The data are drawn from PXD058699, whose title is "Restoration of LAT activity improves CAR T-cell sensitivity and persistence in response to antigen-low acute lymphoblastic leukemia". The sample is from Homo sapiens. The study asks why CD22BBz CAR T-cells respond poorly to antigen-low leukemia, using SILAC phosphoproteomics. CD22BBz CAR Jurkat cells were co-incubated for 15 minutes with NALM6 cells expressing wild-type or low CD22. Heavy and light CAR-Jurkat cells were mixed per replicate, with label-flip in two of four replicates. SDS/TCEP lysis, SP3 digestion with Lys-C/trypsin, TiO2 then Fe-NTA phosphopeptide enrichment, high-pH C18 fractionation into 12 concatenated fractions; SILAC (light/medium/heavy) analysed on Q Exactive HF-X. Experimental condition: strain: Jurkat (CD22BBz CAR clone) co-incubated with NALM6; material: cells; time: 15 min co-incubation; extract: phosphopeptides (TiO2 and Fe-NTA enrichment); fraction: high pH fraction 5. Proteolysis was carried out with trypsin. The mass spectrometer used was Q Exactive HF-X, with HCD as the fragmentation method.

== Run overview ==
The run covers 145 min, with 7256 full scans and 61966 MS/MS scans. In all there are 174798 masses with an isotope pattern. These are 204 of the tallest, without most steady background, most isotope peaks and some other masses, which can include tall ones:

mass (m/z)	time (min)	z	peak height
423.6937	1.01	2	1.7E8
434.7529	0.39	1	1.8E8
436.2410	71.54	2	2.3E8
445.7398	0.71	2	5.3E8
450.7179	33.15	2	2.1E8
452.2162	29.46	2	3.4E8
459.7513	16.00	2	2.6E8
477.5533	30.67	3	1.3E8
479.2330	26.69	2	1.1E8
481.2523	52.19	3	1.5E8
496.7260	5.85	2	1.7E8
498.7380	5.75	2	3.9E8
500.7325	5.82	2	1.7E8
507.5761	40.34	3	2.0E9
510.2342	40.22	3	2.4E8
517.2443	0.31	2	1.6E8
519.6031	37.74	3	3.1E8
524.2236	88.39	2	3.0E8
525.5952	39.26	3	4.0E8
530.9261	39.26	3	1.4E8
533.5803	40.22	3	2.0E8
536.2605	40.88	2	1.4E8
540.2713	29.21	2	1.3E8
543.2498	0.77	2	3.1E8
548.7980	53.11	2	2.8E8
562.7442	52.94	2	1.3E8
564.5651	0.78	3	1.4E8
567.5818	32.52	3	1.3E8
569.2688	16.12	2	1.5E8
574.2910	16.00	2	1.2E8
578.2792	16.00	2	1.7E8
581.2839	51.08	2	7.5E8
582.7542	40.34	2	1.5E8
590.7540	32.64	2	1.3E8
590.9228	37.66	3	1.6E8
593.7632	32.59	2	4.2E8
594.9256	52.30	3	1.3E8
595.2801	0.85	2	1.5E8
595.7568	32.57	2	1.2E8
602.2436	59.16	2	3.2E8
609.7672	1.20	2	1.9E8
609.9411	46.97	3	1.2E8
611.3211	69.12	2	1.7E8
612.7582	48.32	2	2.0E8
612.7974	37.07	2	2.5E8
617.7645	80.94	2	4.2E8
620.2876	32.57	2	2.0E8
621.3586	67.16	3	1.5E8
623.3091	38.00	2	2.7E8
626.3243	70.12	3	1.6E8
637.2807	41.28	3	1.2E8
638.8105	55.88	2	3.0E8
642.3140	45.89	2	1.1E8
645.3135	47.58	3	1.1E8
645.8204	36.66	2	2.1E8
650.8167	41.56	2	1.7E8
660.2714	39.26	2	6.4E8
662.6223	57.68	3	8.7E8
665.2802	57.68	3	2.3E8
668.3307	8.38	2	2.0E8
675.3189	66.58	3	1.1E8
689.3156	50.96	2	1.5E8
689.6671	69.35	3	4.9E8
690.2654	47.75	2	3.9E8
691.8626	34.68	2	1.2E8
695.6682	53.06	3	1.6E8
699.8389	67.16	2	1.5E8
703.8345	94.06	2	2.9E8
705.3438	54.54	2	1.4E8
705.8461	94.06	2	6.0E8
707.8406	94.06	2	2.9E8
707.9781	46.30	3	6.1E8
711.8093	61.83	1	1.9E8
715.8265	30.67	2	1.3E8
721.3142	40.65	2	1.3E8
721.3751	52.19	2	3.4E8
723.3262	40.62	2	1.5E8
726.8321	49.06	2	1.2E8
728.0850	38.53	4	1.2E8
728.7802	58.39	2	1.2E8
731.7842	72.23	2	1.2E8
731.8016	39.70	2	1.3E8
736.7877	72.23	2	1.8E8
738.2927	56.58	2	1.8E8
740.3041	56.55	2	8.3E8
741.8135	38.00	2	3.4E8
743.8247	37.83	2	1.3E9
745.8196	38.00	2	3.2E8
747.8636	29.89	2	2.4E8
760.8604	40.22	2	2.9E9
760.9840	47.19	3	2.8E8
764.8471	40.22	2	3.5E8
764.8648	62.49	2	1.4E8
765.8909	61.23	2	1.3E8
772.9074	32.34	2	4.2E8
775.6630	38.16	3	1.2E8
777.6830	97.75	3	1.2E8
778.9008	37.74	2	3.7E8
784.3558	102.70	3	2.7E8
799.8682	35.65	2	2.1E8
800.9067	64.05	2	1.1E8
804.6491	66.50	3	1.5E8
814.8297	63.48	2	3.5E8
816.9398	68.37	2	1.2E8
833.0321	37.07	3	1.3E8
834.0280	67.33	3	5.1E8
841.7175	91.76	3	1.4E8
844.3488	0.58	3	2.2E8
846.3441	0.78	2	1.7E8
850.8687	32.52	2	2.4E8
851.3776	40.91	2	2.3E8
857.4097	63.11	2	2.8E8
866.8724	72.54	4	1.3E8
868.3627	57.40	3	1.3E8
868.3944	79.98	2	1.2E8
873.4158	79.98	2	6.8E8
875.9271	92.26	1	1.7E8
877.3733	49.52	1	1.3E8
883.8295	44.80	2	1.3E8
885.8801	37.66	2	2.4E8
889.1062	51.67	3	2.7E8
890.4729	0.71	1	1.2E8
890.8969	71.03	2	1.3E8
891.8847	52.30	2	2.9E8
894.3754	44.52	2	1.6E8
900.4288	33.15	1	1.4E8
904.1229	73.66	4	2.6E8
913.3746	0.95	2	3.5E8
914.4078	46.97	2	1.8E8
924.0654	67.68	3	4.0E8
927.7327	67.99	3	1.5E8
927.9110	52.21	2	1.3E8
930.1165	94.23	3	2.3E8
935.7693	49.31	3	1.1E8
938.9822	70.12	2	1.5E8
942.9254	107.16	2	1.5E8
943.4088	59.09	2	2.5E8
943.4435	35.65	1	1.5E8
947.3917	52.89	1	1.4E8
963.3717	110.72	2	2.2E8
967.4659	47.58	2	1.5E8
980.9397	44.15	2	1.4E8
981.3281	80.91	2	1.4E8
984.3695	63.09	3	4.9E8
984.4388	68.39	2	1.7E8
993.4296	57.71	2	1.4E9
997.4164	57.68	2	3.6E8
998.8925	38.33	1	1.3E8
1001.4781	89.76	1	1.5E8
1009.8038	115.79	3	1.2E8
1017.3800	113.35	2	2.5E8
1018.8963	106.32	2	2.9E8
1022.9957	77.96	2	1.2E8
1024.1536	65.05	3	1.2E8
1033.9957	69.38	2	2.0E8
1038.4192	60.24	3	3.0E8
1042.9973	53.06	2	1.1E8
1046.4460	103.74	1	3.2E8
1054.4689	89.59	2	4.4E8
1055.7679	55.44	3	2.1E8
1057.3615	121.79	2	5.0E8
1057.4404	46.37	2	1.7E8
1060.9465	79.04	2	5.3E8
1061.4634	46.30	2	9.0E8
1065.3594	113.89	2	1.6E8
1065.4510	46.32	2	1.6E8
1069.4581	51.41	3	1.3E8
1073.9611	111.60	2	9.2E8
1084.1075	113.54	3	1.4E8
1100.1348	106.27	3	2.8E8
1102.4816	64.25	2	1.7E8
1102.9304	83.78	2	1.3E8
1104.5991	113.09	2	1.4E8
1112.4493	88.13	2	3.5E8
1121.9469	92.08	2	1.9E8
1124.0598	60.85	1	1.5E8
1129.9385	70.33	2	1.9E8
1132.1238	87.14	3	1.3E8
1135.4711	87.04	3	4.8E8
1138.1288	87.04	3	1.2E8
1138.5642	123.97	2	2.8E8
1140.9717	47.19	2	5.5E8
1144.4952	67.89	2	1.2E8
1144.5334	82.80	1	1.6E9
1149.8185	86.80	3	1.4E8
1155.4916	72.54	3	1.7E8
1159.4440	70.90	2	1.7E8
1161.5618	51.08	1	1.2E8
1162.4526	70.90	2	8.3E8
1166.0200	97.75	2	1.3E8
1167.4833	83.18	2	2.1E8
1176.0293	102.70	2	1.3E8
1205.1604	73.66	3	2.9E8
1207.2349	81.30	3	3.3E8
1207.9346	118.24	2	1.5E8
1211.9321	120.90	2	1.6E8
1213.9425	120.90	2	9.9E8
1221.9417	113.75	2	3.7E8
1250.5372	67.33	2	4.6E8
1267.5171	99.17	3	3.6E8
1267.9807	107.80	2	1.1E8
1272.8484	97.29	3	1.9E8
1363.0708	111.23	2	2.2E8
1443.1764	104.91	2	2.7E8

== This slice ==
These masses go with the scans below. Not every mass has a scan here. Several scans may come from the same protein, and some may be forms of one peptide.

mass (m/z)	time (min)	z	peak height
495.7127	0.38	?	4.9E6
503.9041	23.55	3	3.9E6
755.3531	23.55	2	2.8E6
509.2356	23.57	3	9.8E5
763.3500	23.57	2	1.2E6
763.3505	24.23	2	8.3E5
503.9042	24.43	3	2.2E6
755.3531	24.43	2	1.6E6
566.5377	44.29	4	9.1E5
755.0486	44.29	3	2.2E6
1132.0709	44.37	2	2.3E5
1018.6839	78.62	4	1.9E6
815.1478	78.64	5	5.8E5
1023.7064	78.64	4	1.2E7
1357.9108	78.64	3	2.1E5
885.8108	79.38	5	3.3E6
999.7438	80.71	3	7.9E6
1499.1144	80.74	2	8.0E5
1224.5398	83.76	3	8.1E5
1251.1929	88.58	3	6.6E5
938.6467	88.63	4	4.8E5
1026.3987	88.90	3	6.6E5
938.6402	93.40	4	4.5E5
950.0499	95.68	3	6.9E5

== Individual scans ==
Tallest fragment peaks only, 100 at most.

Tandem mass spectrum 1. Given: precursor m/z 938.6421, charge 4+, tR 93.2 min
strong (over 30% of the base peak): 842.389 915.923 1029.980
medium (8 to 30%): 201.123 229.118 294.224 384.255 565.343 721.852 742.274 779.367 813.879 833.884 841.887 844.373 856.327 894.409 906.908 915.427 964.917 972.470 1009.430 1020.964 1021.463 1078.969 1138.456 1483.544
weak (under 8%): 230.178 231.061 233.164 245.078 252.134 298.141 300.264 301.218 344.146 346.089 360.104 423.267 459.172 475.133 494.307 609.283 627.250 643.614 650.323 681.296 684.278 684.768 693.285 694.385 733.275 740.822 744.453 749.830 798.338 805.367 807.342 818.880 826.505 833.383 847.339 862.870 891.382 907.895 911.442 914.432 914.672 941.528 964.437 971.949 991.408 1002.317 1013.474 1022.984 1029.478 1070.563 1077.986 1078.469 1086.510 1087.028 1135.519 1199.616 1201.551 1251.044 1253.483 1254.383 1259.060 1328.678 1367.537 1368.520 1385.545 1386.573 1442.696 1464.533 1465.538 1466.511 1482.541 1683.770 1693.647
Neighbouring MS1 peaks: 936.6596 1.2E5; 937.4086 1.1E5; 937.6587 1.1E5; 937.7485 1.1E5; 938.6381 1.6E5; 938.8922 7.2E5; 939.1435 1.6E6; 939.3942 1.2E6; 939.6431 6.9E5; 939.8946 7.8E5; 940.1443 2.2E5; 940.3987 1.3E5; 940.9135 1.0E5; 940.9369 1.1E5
What each peak is: 294.22 y2 | 964.44 y16++ | 1020.96 y17++ | 1078.47 y18++ | 230.18 b2 | 301.22 b3 | 650.32 b6 | 779.37 b7 | 1009.43 b9 | 1138.46 b10 | 1253.48 b11 | 627.25 b11++ | 1368.52 b12 | 684.77 b12++ | 1483.54 b13 | 742.27 b13++ | 856.33 b15++ | 841.89 y15-H3PO4++ | 915.43 y16-H3PO4++ | 1029.48 y18-H3PO4++ | 384.26 b4-H3PO4 | 911.44 b9-H3PO4 | 991.41 b9-H2O | 1385.55 b13-H3PO4 | 1465.54 b13-H2O | 1466.51 b13-NH3 | 693.29 b13-H3PO4++ | 733.28 b13-H2O++ | 749.83 b14-H3PO4++ | 1693.65 b15-H2O | 807.34 b15-H3PO4++ | 847.34 b15-H2O++ | 298.14 internal PAE | 344.15 internal DDI | 346.09 internal DDD | 360.10 internal EDD | 459.17 internal DDDI | 475.13 internal DDED | 1021.46 y17++ isotope
What it could be:
#1 K[Label:2H(4)]PAT[Phospho]PAEDDEDDDIDLFGS[Phospho]DNEEEDK[Label:2H(4)]EAAQLR[Label:13C(6)], 80%
#2 PK[Label:2H(4)]AT[Phospho]PAEDDEDDDIDLFGS[Phospho]DNEEEDK[Label:2H(4)]EAAQLR[Label:13C(6)], 10%
These differ by one swap of neighbours.

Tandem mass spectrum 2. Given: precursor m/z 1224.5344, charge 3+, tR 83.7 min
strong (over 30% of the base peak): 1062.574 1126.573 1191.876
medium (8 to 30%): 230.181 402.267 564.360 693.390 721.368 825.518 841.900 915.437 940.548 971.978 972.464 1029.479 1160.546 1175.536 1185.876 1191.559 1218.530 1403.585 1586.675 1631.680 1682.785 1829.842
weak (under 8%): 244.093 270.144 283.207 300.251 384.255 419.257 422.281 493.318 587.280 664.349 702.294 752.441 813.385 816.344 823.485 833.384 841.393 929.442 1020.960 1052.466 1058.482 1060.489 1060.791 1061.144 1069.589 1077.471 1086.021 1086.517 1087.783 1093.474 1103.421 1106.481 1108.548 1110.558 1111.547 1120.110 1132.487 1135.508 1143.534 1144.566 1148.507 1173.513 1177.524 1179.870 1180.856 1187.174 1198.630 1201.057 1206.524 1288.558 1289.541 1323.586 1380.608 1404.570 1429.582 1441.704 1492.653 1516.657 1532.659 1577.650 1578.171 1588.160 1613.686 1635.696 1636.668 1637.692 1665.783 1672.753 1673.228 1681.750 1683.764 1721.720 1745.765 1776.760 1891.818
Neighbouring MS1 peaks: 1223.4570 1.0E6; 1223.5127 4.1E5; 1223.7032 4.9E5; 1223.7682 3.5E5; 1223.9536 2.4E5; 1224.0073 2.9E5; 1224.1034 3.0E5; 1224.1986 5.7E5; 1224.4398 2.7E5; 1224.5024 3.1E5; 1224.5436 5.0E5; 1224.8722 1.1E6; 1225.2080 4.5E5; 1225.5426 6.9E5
What each peak is: 422.28 y3 | 493.32 y4 | 564.36 y5 | 693.39 y6 | 825.52 y7 | 940.55 y8 | 1069.59 y9 | 1198.63 y10 | 664.35 y11++ | 1441.70 y12 | 721.37 y12++ | 1020.96 y17++ | 1429.58 y24++ | 1635.70 y28++ | 1721.72 y30++ | 230.18 b2 | 402.27 b4 | 929.44 b9 | 1058.48 b10 | 1173.51 b11 | 1288.56 b12 | 1403.59 b13 | 702.29 b13++ | 1516.66 b14 | 1631.68 b15 | 816.34 b15++ | 1891.82 b17 | 813.39 y14-H3PO4++ | 1682.79 y15-H3PO4 | 841.90 y15-H3PO4++ | 1829.84 y16-H3PO4 | 915.44 y16-H3PO4++ | 971.98 y17-H3PO4++ | 1029.48 y18-H3PO4++ | 1086.02 y19-H3PO4++ | 1143.53 y20-H3PO4++ | 1201.06 y21-H3PO4++ | 1380.61 y24-H3PO4++ | 1578.17 y27-H2O++ | 1586.68 y28-H3PO4++ | 1672.75 y30-H3PO4++ | 283.21 b3-H2O | 384.26 b4-H2O | 1613.69 b15-H2O | 1191.88 precursor-H3PO4+++ | 1218.53 precursor-H2O+++ | 244.09 internal NE | 270.14 internal PAT | 1086.52 y19-H3PO4++ isotope
What it could be:
#1 K[Label:2H(4)]PATPAEDDEDDDIDLFGS[Phospho]DNEEEDK[Label:2H(4)]EAAQLR[Label:13C(6)], 99%

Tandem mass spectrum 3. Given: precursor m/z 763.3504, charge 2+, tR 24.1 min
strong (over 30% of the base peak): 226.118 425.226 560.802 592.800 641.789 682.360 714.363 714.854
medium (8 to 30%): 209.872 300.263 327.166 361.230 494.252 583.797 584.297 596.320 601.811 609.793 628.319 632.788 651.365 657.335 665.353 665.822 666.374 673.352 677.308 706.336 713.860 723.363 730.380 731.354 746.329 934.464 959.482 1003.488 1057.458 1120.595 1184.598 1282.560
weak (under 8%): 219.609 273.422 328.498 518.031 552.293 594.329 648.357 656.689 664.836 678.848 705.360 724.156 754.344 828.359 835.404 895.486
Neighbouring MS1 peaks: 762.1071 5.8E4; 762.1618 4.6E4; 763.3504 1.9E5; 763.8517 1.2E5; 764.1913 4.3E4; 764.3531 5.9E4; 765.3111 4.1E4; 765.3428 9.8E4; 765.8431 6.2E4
What each peak is: 425.23 y3 | 828.36 y6 | 1057.46 y8 | 1282.56 y10 | 641.79 y10++ | 677.31 y11++ | 835.40 b8 | 934.46 b9 | 361.23 y3-CH4SO | 494.25 y4-H3PO4 | 730.38 y6-H3PO4 | 959.48 y8-H3PO4 | 1184.60 y10-H3PO4 | 592.80 y10-H3PO4++ | 609.79 y10-CH4SO++ | 632.79 y10-H2O++ | 628.32 y11-H3PO4++ | 678.85 y12-H3PO4++ | 226.12 b3-H2O | 1003.49 b10-H3PO4 | 714.36 precursor-H3PO4++ | 731.35 precursor-CH4SO++ | 754.34 precursor-H2O++ | 327.17 internal PQT
What it could be:
#1 ATAPQTQHVS[Phospho]PM[Oxidation]R[Label:13C(6)], 99%

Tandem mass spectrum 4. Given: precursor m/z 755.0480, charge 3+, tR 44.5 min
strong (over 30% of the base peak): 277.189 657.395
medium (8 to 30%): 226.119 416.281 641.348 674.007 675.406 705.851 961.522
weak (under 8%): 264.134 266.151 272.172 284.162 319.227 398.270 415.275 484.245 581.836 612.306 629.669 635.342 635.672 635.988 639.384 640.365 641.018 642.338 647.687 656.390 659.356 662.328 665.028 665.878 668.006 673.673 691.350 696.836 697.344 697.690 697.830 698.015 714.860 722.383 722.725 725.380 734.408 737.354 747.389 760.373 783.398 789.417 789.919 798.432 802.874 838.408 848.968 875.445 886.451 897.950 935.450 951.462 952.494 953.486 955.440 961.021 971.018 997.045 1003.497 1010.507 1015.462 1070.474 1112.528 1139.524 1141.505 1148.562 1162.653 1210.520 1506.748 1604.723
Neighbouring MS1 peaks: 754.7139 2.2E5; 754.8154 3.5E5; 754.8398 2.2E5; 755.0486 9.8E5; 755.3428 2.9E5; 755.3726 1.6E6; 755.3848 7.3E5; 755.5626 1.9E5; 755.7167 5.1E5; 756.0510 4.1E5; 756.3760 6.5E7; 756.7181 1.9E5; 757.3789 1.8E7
What each peak is: 319.23 y3 | 416.28 y4 | 1162.65 y10 | 581.84 y10++ | 783.40 y13++ | 897.95 y15++ | 1010.51 y17++ | 674.01 y17+++ | 697.69 y18+++ | 398.27 y4-H2O | 665.88 y12-H3PO4++ | 734.41 y13-H3PO4++ | 798.43 y14-H3PO4++ | 848.97 y15-H3PO4++ | 961.52 y17-H3PO4++ | 997.05 y18-H3PO4++ | 226.12 b3-H2O | 1003.50 b10-H3PO4 | 875.45 b16-H3PO4++ | 722.38 precursor-H3PO4+++ | 266.15 internal PPA | 691.35 internal PQTQHV | 747.39 internal PMR[Label:13C(6)]QVE
What it could be:
#1 ATAPQTQHVS[Phospho]PMR[Label:13C(6)]QVEPPAK[Label:2H(4)], 90%

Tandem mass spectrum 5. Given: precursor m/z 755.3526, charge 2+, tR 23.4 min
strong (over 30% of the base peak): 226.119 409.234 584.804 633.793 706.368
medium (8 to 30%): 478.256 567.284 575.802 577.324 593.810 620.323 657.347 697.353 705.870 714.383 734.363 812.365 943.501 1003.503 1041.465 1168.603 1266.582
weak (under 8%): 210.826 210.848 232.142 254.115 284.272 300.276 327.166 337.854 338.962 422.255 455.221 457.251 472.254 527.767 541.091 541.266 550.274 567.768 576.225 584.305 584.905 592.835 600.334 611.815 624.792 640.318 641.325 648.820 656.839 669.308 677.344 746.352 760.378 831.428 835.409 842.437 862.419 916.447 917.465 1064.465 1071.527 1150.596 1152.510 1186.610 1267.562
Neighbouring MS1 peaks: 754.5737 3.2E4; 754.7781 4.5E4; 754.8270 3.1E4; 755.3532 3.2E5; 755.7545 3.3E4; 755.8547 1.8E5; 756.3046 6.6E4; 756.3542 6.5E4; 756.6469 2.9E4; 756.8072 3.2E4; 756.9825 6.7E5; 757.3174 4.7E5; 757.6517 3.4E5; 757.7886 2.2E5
Against scan 3, the neutral mass is about 16.00 Da lighter. Recurring here: scan 3's b8. Shifted by that mass, divided by the ion's charge: scan 3's y3 to 409.23, y6 to 812.37, y8 to 1041.47, y10 to 1266.58, y10++ to 633.79.
What each peak is: 409.23 y3 | 576.23 y4 | 812.37 y6 | 1041.47 y8 | 1266.58 y10 | 633.79 y10++ | 669.31 y11++ | 835.41 b8 | 478.26 y4-H3PO4 | 577.32 y5-H3PO4 | 714.38 y6-H3PO4 | 842.44 y7-H3PO4 | 943.50 y8-H3PO4 | 472.25 y8-H3PO4++ | 1152.51 y9-NH3 | 1168.60 y10-H3PO4 | 584.80 y10-H3PO4++ | 624.79 y10-H2O++ | 620.32 y11-H3PO4++ | 226.12 b3-H2O | 1003.50 b10-H3PO4 | 706.37 precursor-H3PO4++ | 746.35 precursor-H2O++ | 327.17 internal PQT
What it could be:
#1 ATAPQTQHVS[Phospho]PMR[Label:13C(6)], 99%

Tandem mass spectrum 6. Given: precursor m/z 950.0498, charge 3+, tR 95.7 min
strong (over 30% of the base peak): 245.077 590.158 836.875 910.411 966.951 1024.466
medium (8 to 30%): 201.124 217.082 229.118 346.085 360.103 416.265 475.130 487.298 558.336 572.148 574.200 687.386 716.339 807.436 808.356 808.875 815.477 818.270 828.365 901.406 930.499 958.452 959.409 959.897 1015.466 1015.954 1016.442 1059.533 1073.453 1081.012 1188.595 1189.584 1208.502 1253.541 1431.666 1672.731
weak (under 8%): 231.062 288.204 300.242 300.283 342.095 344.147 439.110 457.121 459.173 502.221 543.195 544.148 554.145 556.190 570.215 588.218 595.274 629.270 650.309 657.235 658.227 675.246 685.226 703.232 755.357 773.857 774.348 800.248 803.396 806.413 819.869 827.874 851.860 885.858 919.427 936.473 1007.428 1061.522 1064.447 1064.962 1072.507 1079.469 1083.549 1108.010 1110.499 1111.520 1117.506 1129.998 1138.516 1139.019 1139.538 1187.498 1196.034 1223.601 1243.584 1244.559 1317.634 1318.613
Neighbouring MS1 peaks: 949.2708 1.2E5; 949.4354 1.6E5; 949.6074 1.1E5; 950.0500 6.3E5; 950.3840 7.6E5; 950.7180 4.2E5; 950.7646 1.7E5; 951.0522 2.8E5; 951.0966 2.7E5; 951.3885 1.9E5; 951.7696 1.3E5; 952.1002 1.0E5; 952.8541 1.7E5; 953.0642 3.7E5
What each peak is: 288.20 y2 | 416.27 y3 | 487.30 y4 | 558.34 y5 | 687.39 y6 | 815.48 y7 | 930.50 y8 | 1059.53 y9 | 1188.60 y10 | 1317.63 y11 | 1431.67 y12 | 716.34 y12++ | 773.86 y13++ | 885.86 y15++ | 959.41 y16++ | 1015.95 y17++ | 1073.45 y18++ | 1130.00 y19++ | 1187.50 y20++ | 245.08 b2 | 360.10 b3 | 475.13 b4 | 590.16 b5 | 703.23 b6 | 818.27 b7 | 650.31 y11-H2O++ | 808.36 y14-H3PO4++ | 1672.73 y15-H3PO4 | 836.88 y15-H3PO4++ | 910.41 y16-H3PO4++ | 966.95 y17-H3PO4++ | 1007.43 y17-NH3++ | 1024.47 y18-H3PO4++ | 1064.45 y18-H2O++ | 1081.01 y19-H3PO4++ | 1138.52 y20-H3PO4++ | 1196.03 y21-H3PO4++ | 1253.54 y22-H3PO4++ | 342.10 b3-H2O | 457.12 b4-H2O | 572.15 b5-H2O | 685.23 b6-H2O | 800.25 b7-H2O | 217.08 a2 | 675.25 a6 | 201.12 internal DI-CO | 229.12 internal DI | 231.06 internal DD | 344.15 internal DDI | 346.09 internal DDD | 459.17 internal DDDI | 1139.02 y20-H3PO4++ isotope
What it could be:
#1 DEDDDIDLFGS[Phospho]DNEEEDKEAAQLR, 99%

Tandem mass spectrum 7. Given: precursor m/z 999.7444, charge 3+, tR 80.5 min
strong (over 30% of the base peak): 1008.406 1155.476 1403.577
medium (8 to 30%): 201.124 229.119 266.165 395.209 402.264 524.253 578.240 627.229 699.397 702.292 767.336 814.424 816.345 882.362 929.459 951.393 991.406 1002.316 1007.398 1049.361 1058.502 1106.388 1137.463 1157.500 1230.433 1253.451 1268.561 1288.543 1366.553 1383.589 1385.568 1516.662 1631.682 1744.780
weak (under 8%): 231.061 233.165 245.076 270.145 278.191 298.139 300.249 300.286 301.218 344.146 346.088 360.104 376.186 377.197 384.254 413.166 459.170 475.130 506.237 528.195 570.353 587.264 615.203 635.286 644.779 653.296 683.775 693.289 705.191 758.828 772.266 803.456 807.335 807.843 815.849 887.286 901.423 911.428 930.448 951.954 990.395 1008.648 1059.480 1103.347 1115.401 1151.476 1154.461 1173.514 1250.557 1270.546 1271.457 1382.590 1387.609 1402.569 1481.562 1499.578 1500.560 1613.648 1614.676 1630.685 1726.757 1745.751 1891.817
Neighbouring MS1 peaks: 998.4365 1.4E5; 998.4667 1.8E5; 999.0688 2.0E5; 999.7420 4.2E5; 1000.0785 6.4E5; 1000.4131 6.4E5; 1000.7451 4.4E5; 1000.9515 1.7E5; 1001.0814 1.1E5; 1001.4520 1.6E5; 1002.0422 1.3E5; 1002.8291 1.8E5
Compared with scan 2, the neutral mass is about 674.37 Da lighter. Recurring here: scan 2's b11, b12, b13, b13++, b14, b15, b15++ and b17. Moved by the same mass, divided by the ion's charge: scan 2's y9 to 395.21 (y3 here), y10 to 524.25 (y4 here), y12 to 767.34 (y6 here), y17++ to 683.78 (y11++ here).
What each peak is: 266.17 y2 | 395.21 y3 | 524.25 y4 | 653.30 y5 | 767.34 y6 | 882.36 y7 | 1049.36 y8 | 1106.39 y9 | 1253.45 y10 | 627.23 y10++ | 1366.55 y11 | 683.78 y11++ | 1481.56 y12 | 301.22 b3 | 402.26 b4 | 570.35 b6 | 699.40 b7 | 814.42 b8 | 929.46 b9 | 1058.50 b10 | 1173.51 b11 | 587.26 b11++ | 1288.54 b12 | 644.78 b12++ | 1403.58 b13 | 702.29 b13++ | 1516.66 b14 | 758.83 b14++ | 1631.68 b15 | 816.35 b15++ | 1744.78 b16 | 1891.82 b17 | 377.20 y3-H2O | 506.24 y4-H2O | 635.29 y5-H2O | 951.39 y8-H3PO4 | 1008.41 y9-H3PO4 | 1155.48 y10-H3PO4 | 578.24 y10-H3PO4++ | 1268.56 y11-H3PO4 | 1383.59 y12-H3PO4 | 384.25 b4-H2O | 911.43 b9-H2O | 1270.55 b12-H2O | 1385.57 b13-H2O | 693.29 b13-H2O++ | 1614.68 b15-NH3 | 807.34 b15-H2O++ | 807.84 b15-NH3++ | 1726.76 b16-H2O | 201.12 internal DI-CO | 229.12 internal DI | 231.06 internal DD | 245.08 internal ED | 270.15 internal PAT | 298.14 internal PAE | 344.15 internal DDI | 346.09 internal DDD | 360.10 internal EDD | 376.19 internal DLF | 413.17 internal PAED | 459.17 internal DDDI | 475.13 internal DDED | 528.20 internal PAEDD
What it could be:
#1 K[Label:2H(4)]PATPAEDDEDDDIDLFGS[Phospho]DNEEEDK[Label:2H(4)], 99%

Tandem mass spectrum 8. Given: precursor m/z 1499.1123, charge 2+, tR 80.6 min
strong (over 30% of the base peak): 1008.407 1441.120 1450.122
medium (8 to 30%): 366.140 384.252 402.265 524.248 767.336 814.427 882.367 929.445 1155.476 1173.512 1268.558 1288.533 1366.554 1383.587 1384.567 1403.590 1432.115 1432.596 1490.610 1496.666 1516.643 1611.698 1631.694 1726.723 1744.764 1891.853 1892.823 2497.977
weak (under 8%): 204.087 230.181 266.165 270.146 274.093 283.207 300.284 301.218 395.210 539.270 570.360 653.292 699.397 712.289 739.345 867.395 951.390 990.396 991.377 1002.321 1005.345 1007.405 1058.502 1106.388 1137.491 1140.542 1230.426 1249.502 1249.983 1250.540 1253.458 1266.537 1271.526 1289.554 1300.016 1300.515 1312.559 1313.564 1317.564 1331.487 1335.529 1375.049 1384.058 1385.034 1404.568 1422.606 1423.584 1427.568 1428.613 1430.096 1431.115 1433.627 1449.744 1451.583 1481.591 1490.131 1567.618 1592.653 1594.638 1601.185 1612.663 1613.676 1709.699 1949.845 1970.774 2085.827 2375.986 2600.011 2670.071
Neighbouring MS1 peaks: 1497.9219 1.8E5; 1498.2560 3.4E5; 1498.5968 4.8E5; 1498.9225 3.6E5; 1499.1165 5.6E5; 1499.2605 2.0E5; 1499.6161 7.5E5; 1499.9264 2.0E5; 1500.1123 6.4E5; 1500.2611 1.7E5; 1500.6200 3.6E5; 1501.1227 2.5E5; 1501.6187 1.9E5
The same neutral mass as scan 7, in a different charge state and at about the same time. The peaks in common include scan 7's y4, y5, y6, y7, y9, y10, y11 and y12.
What each peak is: 266.17 y2 | 395.21 y3 | 524.25 y4 | 653.29 y5 | 767.34 y6 | 882.37 y7 | 1106.39 y9 | 1253.46 y10 | 1366.55 y11 | 1481.59 y12 | 1594.64 y13 | 1709.70 y14 | 230.18 b2 | 301.22 b3 | 402.27 b4 | 570.36 b6 | 699.40 b7 | 814.43 b8 | 929.45 b9 | 1058.50 b10 | 1173.51 b11 | 1288.53 b12 | 1403.59 b13 | 1516.64 b14 | 1631.69 b15 | 1744.76 b16 | 1891.85 b17 | 951.39 y8-H3PO4 | 1008.41 y9-H3PO4 | 1155.48 y10-H3PO4 | 1268.56 y11-H3PO4 | 1383.59 y12-H3PO4 | 1496.67 y13-H3PO4 | 1611.70 y14-H3PO4 | 1726.72 y15-H3PO4 | 1970.77 y17-H3PO4 | 2085.83 y18-H3PO4 | 2497.98 y22-H3PO4 | 1249.50 y22-H3PO4++ | 1300.02 y23-H3PO4++ | 2670.07 y24-H3PO4 | 1335.53 y24-H3PO4++ | 1384.06 y25-H3PO4++ | 283.21 b3-H2O | 384.25 b4-H2O | 1271.53 b12-NH3 | 1613.68 b15-H2O | 2375.99 b22-H3PO4 | 1317.56 b24-H3PO4++ | 1375.05 b25-H3PO4++ | 1450.12 precursor-H3PO4++ | 1490.13 precursor-H2O++ | 1490.61 precursor-NH3++ | 270.15 internal PAT | 1300.52 y23-H3PO4++ isotope | 1384.57 y25-H3PO4++ isotope
What it could be:
#1 K[Label:2H(4)]PATPAEDDEDDDIDLFGS[Phospho]DNEEEDK[Label:2H(4)], 99%

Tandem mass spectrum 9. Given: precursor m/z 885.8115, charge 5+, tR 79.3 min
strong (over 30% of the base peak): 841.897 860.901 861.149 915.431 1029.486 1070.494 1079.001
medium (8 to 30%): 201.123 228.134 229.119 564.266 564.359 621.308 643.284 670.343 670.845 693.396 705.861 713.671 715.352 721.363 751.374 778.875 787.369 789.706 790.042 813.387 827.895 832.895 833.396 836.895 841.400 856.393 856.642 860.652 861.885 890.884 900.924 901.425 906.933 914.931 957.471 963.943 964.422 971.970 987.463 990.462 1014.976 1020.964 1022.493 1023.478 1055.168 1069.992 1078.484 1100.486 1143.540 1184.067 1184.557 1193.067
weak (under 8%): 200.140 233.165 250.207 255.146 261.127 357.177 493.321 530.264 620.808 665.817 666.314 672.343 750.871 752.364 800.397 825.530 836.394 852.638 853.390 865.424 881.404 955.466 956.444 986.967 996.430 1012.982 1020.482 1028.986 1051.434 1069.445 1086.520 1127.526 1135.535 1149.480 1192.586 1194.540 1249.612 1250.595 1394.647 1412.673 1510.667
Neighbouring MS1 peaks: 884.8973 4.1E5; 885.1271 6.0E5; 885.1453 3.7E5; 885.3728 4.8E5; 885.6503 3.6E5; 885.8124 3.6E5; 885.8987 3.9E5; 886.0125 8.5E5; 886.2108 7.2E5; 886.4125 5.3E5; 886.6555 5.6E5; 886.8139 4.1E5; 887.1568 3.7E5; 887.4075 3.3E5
Compared with scan 2, the neutral mass is about 753.44 Da heavier. Recurring here: scan 2's y4, y5, y6, y7, y12++ and y17++. Moved by the same mass, divided by the ion's charge: that scan's b13++ to 1079.00 (b20++ here), b15++ to 1193.07 (b22++ here).
What each peak is: 493.32 y4 | 564.36 y5 | 693.40 y6 | 825.53 y7 | 721.36 y12++ | 778.88 y13++ | 890.88 y15++ | 964.42 y16++ | 643.28 y16+++ | 1020.96 y17++ | 1078.48 y18++ | 228.13 b2 | 357.18 b3 | 1079.00 b20++ | 1135.54 b21++ | 1193.07 b22++ | 1249.61 b23++ | 833.40 b23+++ | 901.43 b25+++ | 813.39 y14-H3PO4++ | 841.90 y15-H3PO4++ | 915.43 y16-H3PO4++ | 971.97 y17-H3PO4++ | 1029.49 y18-H3PO4++ | 1143.54 y20-H3PO4++ | 955.47 b18-NH3++ | 1012.98 b19-NH3++ | 1069.99 b20-H2O++ | 1070.49 b20-NH3++ | 1184.07 b22-H2O++ | 1184.56 b22-NH3++ | 200.14 a2 | 201.12 internal VE-CO | 229.12 internal VE
What it could be:
#1 QVEPPAK[Label:2H(4)]K[Label:2H(4)]PATPAEDDEDDDIDLFGS[Phospho]DNEEEDK[Label:2H(4)]EAAQLR[Label:13C(6)], 90%

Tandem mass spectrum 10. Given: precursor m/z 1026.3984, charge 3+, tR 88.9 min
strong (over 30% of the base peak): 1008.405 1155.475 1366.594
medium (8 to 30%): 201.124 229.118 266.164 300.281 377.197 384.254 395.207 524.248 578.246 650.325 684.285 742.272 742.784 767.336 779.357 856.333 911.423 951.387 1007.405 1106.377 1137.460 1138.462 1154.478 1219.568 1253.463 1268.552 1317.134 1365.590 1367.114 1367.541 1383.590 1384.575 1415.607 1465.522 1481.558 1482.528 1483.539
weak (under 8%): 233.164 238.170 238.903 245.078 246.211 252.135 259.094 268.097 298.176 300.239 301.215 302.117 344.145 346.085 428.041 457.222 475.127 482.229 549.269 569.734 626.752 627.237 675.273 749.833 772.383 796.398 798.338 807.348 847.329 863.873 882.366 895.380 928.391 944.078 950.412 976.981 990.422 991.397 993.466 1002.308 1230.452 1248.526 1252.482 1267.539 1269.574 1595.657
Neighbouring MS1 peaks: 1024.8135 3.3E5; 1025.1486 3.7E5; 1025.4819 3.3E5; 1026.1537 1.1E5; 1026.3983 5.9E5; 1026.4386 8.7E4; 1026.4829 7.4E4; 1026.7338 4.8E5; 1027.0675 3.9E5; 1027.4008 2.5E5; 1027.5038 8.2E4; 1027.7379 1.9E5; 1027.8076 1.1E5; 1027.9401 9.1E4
Relative to scan 7, the neutral mass is about 79.96 Da heavier. The peaks in common include scan 7's b3, y2, y3, y4, y6, y7, y9 and y12. Moved by the same mass: that scan's b4 to 482.23, b6 to 650.33, b7 to 779.36, b10 to 1138.46, b11 to 1253.46.
What each peak is: 266.16 y2 | 395.21 y3 | 524.25 y4 | 767.34 y6 | 882.37 y7 | 1106.38 y9 | 1481.56 y12 | 301.22 b3 | 482.23 b4 | 650.33 b6 | 779.36 b7 | 1138.46 b10 | 569.73 b10++ | 1253.46 b11 | 627.24 b11++ | 1483.54 b13 | 742.27 b13++ | 856.33 b15++ | 377.20 y3-H2O | 951.39 y8-H3PO4 | 1008.41 y9-H3PO4 | 1155.48 y10-H3PO4 | 578.25 y10-H3PO4++ | 1268.55 y11-H3PO4 | 1383.59 y12-H3PO4 | 384.25 b4-H3PO4 | 796.40 b8-H3PO4 | 911.42 b9-H3PO4 | 991.40 b9-H2O | 1465.52 b13-H2O | 749.83 b14-H3PO4++ | 807.35 b15-H3PO4++ | 847.33 b15-H2O++ | 863.87 b16-H3PO4++ | 201.12 internal DI-CO | 229.12 internal DI | 245.08 internal ED | 259.09 internal EE | 344.15 internal DDI | 346.09 internal DDD | 475.13 internal DDED
What it could be:
#1 K[Label:2H(4)]PAT[Phospho]PAEDDEDDDIDLFGS[Phospho]DNEEEDK[Label:2H(4)], 99%

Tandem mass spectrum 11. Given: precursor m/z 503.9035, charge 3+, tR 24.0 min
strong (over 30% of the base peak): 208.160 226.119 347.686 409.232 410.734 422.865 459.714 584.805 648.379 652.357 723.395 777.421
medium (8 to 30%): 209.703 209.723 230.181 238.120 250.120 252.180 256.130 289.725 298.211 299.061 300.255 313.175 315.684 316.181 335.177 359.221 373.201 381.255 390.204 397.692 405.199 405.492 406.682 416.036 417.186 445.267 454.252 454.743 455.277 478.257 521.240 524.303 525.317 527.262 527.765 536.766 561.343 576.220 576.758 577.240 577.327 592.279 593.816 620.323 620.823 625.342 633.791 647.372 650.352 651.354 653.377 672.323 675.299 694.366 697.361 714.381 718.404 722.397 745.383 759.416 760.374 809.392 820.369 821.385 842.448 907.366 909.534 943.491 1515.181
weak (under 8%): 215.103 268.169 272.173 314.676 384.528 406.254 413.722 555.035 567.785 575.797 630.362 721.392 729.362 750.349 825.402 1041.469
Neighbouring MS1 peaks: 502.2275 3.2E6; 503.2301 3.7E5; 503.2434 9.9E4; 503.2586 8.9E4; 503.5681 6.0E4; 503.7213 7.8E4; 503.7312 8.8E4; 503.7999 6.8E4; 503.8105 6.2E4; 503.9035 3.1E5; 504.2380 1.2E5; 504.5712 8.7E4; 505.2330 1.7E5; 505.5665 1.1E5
The same neutral mass as scan 5, in a different charge state. The peaks in common include that scan's y3, y8 and y10++.
What each peak is: 409.23 y3 | 675.30 y5 | 406.68 y6++ | 1041.47 y8 | 521.24 y8++ | 633.79 y10++ | 422.87 y10+++ | 478.26 y4-H3PO4 | 577.33 y5-H3PO4 | 714.38 y6-H3PO4 | 943.49 y8-H3PO4 | 584.81 y10-H3PO4++ | 620.32 y11-H3PO4++ | 226.12 b3-H2O | 620.82 y11-H3PO4++ isotope
What it could be:
#1 ATAPQTQHVS[Phospho]PMR[Label:13C(6)], 99%

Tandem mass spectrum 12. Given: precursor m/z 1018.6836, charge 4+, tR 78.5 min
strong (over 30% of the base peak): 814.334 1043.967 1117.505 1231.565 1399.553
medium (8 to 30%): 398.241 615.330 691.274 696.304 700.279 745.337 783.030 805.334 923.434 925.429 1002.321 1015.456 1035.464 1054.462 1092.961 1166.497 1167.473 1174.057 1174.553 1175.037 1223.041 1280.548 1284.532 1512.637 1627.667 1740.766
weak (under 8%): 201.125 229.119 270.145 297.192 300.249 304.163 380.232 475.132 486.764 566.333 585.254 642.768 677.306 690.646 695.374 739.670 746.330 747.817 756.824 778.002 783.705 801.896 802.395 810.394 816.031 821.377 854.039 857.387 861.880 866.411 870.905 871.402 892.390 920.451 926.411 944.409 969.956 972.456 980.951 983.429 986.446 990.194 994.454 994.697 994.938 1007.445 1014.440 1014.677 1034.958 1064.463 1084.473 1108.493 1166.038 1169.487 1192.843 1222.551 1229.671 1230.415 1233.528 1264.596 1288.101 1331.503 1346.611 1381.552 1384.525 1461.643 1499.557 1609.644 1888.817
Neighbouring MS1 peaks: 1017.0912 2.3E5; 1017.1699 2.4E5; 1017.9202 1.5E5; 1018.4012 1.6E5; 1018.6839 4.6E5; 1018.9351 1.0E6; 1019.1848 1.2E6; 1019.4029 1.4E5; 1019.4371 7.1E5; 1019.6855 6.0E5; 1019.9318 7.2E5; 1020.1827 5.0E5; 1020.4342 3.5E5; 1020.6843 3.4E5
What each peak is: 304.16 y2 | 486.76 y8++ | 1229.67 y10 | 615.33 y10++ | 801.90 y13++ | 866.41 y14++ | 923.43 y15++ | 980.95 y16++ | 1064.46 y17++ | 1092.96 y18++ | 1166.50 y19++ | 778.00 y19+++ | 1223.04 y20++ | 1280.55 y21++ | 854.04 y21+++ | 297.19 b3 | 398.24 b4 | 566.33 b6 | 695.37 b7 | 810.39 b8 | 925.43 b9 | 1054.46 b10 | 1169.49 b11 | 585.25 b11++ | 1284.53 b12 | 642.77 b12++ | 1399.55 b13 | 700.28 b13++ | 1512.64 b14 | 756.82 b14++ | 1627.67 b15 | 814.33 b15++ | 1740.77 b16 | 944.41 b17++ | 1015.46 y17-H3PO4++ | 1043.97 y18-H3PO4++ | 1117.51 y19-H3PO4++ | 1174.06 y20-H3PO4++ | 1231.57 y21-H3PO4++ | 1288.10 y22-H3PO4++ | 380.23 b4-H2O | 1381.55 b13-H2O | 691.27 b13-H2O++ | 747.82 b14-H2O++ | 1609.64 b15-H2O | 805.33 b15-H2O++ | 861.88 b16-H2O++ | 1007.45 b19-H3PO4++ | 1014.44 precursor-NH3++++ | 201.13 internal DI-CO | 229.12 internal DI | 270.15 internal PAT | 475.13 internal DDED | 802.40 y13++ isotope | 1174.55 y20-H3PO4++ isotope
What it could be:
#1 KPATPAEDDEDDDIDLFGS[Phospho]DNEEEDKEAAQLREER, 98%

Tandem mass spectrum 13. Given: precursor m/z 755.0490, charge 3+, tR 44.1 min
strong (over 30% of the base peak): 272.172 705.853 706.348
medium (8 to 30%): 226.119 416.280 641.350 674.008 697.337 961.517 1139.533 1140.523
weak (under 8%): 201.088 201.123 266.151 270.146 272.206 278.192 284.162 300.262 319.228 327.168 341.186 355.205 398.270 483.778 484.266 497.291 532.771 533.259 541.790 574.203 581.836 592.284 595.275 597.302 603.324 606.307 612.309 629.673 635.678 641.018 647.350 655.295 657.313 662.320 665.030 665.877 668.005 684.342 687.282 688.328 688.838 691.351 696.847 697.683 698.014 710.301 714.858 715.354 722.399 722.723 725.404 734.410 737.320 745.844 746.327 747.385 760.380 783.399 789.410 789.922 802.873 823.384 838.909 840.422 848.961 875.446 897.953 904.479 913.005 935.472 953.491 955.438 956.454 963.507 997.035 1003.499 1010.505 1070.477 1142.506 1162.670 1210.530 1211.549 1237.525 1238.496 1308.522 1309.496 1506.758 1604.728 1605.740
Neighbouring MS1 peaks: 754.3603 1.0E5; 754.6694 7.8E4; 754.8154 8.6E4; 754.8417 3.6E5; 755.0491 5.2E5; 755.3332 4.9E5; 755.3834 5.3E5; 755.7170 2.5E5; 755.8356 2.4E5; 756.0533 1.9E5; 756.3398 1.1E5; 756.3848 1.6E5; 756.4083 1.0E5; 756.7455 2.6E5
The same precursor as scan 4 and at about the same time. Shared peaks include scan 4's y4, y10, y10++, y13++, y15++, y17++, y17+++ and y18+++.
What each peak is: 319.23 y3 | 416.28 y4 | 1162.67 y10 | 581.84 y10++ | 783.40 y13++ | 897.95 y15++ | 1010.51 y17++ | 674.01 y17+++ | 697.68 y18+++ | 398.27 y4-H2O | 665.88 y12-H3PO4++ | 734.41 y13-H3PO4++ | 838.91 y14-NH3++ | 848.96 y15-H3PO4++ | 961.52 y17-H3PO4++ | 997.04 y18-H3PO4++ | 226.12 b3-H2O | 1003.50 b10-H3PO4 | 875.45 b16-H3PO4++ | 266.15 internal PPA | 270.15 internal TAP | 327.17 internal PQT | 592.28 internal PQTQH | 691.35 internal PQTQHV | 698.01 y18+++ isotope
What it could be:
#1 ATAPQTQHVS[Phospho]PMR[Label:13C(6)]QVEPPAK[Label:2H(4)], 90%

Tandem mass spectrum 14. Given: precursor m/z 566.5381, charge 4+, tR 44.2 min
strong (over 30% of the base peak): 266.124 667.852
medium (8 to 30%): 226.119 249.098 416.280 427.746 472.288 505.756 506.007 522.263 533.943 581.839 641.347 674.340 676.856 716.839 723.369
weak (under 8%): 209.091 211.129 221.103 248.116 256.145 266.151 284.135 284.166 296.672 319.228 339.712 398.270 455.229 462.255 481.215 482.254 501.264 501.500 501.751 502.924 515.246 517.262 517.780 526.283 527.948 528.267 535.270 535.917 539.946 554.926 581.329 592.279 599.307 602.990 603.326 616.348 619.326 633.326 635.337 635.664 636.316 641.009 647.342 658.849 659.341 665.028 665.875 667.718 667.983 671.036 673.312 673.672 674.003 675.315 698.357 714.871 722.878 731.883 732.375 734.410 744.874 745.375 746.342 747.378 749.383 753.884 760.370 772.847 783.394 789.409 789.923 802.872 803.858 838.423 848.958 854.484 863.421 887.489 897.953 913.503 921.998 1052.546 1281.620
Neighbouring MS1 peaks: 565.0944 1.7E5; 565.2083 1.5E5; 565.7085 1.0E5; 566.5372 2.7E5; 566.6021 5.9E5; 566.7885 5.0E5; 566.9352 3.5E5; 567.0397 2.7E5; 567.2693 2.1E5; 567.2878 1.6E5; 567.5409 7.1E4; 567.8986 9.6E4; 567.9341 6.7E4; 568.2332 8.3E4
The same neutral mass as scan 4, in a different charge state and at about the same time. Recurring here: scan 4's y3, y4, y10++, y13++, y15++ and y17+++.
What each peak is: 319.23 y3 | 416.28 y4 | 581.84 y10++ | 714.87 y12++ | 783.39 y13++ | 897.95 y15++ | 674.00 y17+++ | 505.76 y17++++ | 698.36 b7 | 746.34 b13++ | 398.27 y4-H2O | 616.35 y11-H3PO4++ | 665.88 y12-H3PO4++ | 734.41 y13-H3PO4++ | 838.42 y14-H2O++ | 848.96 y15-H3PO4++ | 226.12 b3-H2O | 506.01 y17++++ isotope | 674.34 y17+++ isotope
What it could be:
#1 ATAPQTQHVS[Phospho]PMR[Label:13C(6)]QVEPPAK[Label:2H(4)], 90%

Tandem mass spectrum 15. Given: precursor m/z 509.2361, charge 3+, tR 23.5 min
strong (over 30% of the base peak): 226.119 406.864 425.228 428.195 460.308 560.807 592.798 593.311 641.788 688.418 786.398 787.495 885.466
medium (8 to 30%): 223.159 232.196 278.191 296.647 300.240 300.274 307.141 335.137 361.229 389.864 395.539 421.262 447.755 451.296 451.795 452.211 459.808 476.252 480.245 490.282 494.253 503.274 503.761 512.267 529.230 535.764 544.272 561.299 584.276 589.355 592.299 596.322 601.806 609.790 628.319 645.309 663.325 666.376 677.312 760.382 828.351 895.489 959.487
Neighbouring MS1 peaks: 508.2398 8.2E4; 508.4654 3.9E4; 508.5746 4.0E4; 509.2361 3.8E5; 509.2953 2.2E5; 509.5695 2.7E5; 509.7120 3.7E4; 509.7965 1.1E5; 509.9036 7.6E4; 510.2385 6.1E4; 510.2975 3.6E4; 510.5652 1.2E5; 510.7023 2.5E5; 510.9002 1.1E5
The same neutral mass as scan 3, in a different charge state. Shared peaks include that scan's y3, y6, y10++ and y11++.
What each peak is: 425.23 y3 | 828.35 y6 | 529.23 y8++ | 641.79 y10++ | 428.20 y10+++ | 677.31 y11++ | 361.23 y3-CH4SO | 494.25 y4-H3PO4 | 593.31 y5-H3PO4 | 959.49 y8-H3PO4 | 480.25 y8-H3PO4++ | 544.27 y9-H3PO4++ | 592.80 y10-H3PO4++ | 609.79 y10-CH4SO++ | 628.32 y11-H3PO4++ | 645.31 y11-CH4SO++ | 226.12 b3-H2O | 452.21 b5-NH3
What it could be:
#1 ATAPQTQHVS[Phospho]PM[Oxidation]R[Label:13C(6)], 99%

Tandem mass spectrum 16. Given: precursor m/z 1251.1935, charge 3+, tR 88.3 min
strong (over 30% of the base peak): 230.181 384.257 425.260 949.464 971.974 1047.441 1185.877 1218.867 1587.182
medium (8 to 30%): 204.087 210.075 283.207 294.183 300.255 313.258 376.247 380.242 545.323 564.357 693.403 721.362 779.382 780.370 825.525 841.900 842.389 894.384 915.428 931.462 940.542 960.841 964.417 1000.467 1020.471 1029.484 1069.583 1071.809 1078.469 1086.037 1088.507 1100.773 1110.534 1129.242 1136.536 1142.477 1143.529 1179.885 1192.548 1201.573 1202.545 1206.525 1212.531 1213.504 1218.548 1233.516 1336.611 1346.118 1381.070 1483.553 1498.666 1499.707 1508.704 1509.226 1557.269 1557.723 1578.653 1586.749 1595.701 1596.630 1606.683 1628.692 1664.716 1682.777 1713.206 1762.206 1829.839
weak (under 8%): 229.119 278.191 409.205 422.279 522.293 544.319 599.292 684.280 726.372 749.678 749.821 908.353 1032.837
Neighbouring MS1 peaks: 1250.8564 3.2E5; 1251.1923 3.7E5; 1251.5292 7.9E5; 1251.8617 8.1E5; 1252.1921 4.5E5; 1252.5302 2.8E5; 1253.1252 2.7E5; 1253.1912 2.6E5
Against scan 2, this peptide measures about 79.98 Da heavier. The peaks in common include scan 2's b2, y3, y5, y6, y7, y8, y9 and y12++. Shifted by that mass: scan 2's b13 to 1483.55, b14 to 1596.63.
What each peak is: 422.28 y3 | 564.36 y5 | 693.40 y6 | 825.53 y7 | 940.54 y8 | 1069.58 y9 | 721.36 y12++ | 964.42 y16++ | 1078.47 y18++ | 1192.55 y20++ | 230.18 b2 | 894.38 b8 | 1483.55 b13 | 1596.63 b14 | 1682.78 y15-H3PO4 | 841.90 y15-H3PO4++ | 1829.84 y16-H3PO4 | 915.43 y16-H3PO4++ | 971.97 y17-H3PO4++ | 1029.48 y18-H3PO4++ | 1086.04 y19-H3PO4++ | 1143.53 y20-H3PO4++ | 1578.65 y27-NH3++ | 283.21 b3-H2O | 384.26 b4-H3PO4 | 1498.67 b14-H3PO4 | 749.82 b14-H3PO4++ | 1218.55 precursor-H3PO4+++
What it could be:
#1 K[Label:2H(4)]PAT[Phospho]PAEDDEDDDIDLFGS[Phospho]DNEEEDK[Label:2H(4)]EAAQLR[Label:13C(6)], 98%

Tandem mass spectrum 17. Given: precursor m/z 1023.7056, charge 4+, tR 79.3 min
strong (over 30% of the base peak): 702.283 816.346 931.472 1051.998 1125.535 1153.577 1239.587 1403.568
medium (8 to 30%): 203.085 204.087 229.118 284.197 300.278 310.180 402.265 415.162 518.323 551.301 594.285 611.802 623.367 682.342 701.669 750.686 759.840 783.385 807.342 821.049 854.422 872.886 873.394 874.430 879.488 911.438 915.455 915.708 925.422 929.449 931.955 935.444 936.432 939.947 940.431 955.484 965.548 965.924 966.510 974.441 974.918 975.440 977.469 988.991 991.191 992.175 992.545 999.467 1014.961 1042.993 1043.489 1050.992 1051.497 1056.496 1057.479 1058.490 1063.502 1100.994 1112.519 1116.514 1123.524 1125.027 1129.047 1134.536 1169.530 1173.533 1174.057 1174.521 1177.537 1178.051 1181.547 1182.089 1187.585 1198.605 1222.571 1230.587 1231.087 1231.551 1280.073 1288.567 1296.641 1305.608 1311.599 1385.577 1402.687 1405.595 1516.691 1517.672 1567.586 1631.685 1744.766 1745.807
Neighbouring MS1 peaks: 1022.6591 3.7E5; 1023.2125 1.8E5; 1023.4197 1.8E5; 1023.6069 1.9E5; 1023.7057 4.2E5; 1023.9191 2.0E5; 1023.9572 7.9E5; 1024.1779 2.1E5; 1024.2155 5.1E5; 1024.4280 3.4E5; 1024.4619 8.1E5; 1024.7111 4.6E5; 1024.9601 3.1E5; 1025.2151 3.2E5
Compared with scan 2, the neutral mass is about 420.21 Da heavier. Recurring here: that scan's b9, b10, b11, b12, b13, b13++, b15 and b15++. Moved by the same mass, divided by the ion's charge: that scan's y12++ to 931.47 (y15++ here), y17++ to 1231.09 (y20++ here).
What each peak is: 310.18 y2 | 623.37 y10++ | 874.43 y14++ | 931.47 y15++ | 988.99 y16++ | 1100.99 y18++ | 1174.52 y19++ | 1231.09 y20++ | 821.05 y20+++ | 1517.67 y25++ | 402.27 b4 | 929.45 b9 | 1058.49 b10 | 1173.53 b11 | 1288.57 b12 | 1403.57 b13 | 702.28 b13++ | 1631.69 b15 | 816.35 b15++ | 1744.77 b16 | 872.89 b16++ | 974.92 b18++ | 1052.00 y18-H3PO4++ | 1125.54 y19-H3PO4++ | 1182.09 y20-H3PO4++ | 1222.57 y20-NH3++ | 1239.59 y21-H3PO4++ | 1280.07 y21-NH3++ | 911.44 b9-H2O | 1385.58 b13-H2O | 807.34 b15-H2O++ | 965.92 b18-H2O++ | 229.12 internal DI | 873.39 b16++ isotope
What it could be:
#1 K[Label:2H(4)]PATPAEDDEDDDIDLFGS[Phospho]DNEEEDK[Label:2H(4)]EAAQLR[Label:13C(6)]EER[Label:13C(6)], 90%

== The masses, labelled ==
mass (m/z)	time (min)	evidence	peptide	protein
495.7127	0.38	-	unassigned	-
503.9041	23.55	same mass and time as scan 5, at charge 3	ATAPQTQHVS[Phospho]PMR[Label:13C(6)]	EEF1D
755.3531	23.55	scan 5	ATAPQTQHVS[Phospho]PMR[Label:13C(6)]	EEF1D
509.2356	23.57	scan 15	ATAPQTQHVS[Phospho]PM[Oxidation]R[Label:13C(6)]	EEF1D
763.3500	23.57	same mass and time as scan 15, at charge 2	ATAPQTQHVS[Phospho]PM[Oxidation]R[Label:13C(6)]	EEF1D
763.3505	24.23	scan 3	ATAPQTQHVS[Phospho]PM[Oxidation]R[Label:13C(6)]	EEF1D
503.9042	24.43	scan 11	ATAPQTQHVS[Phospho]PMR[Label:13C(6)]	EEF1D
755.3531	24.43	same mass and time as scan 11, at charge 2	ATAPQTQHVS[Phospho]PMR[Label:13C(6)]	EEF1D
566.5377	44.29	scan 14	ATAPQTQHVS[Phospho]PMR[Label:13C(6)]QVEPPAK[Label:2H(4)]	EEF1D
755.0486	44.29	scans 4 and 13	ATAPQTQHVS[Phospho]PMR[Label:13C(6)]QVEPPAK[Label:2H(4)]	EEF1D
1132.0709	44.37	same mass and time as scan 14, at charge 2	ATAPQTQHVS[Phospho]PMR[Label:13C(6)]QVEPPAK[Label:2H(4)]	EEF1D
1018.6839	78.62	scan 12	KPATPAEDDEDDDIDLFGS[Phospho]DNEEEDKEAAQLREER	EEF1D
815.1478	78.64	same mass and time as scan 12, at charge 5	KPATPAEDDEDDDIDLFGS[Phospho]DNEEEDKEAAQLREER	EEF1D
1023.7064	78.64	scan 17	K[Label:2H(4)]PATPAEDDEDDDIDLFGS[Phospho]DNEEEDK[Label:2H(4)]EAAQLR[Label:13C(6)]EER[Label:13C(6)]	EEF1D
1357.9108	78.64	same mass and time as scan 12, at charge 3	KPATPAEDDEDDDIDLFGS[Phospho]DNEEEDKEAAQLREER	EEF1D
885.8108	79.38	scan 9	QVEPPAK[Label:2H(4)]K[Label:2H(4)]PATPAEDDEDDDIDLFGS[Phospho]DNEEEDK[Label:2H(4)]EAAQLR[Label:13C(6)]	EEF1D
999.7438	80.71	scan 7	K[Label:2H(4)]PATPAEDDEDDDIDLFGS[Phospho]DNEEEDK[Label:2H(4)]	EEF1D
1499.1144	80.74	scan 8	K[Label:2H(4)]PATPAEDDEDDDIDLFGS[Phospho]DNEEEDK[Label:2H(4)]	EEF1D
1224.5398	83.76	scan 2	K[Label:2H(4)]PATPAEDDEDDDIDLFGS[Phospho]DNEEEDK[Label:2H(4)]EAAQLR[Label:13C(6)]	EEF1D
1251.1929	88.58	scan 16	K[Label:2H(4)]PAT[Phospho]PAEDDEDDDIDLFGS[Phospho]DNEEEDK[Label:2H(4)]EAAQLR[Label:13C(6)]	EEF1D
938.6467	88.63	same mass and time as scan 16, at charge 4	K[Label:2H(4)]PAT[Phospho]PAEDDEDDDIDLFGS[Phospho]DNEEEDK[Label:2H(4)]EAAQLR[Label:13C(6)]	EEF1D
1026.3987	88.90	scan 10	K[Label:2H(4)]PAT[Phospho]PAEDDEDDDIDLFGS[Phospho]DNEEEDK[Label:2H(4)]	EEF1D
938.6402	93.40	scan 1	K[Label:2H(4)]PAT[Phospho]PAEDDEDDDIDLFGS[Phospho]DNEEEDK[Label:2H(4)]EAAQLR[Label:13C(6)] (uncertain)	EEF1D, if the peptide is right
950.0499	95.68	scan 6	DEDDDIDLFGS[Phospho]DNEEEDKEAAQLR	EEF1D

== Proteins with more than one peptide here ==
- Scans 2, 3, 4, 5, 6, 7, 8, 9, 10, 11, 12, 13, 14, 15, 16 and 17: 7 peptides of Elongation factor 1-delta (EEF1D, P29692). These scans cover residues 124-178 of its 281 residues. Scan 1 may belong here too.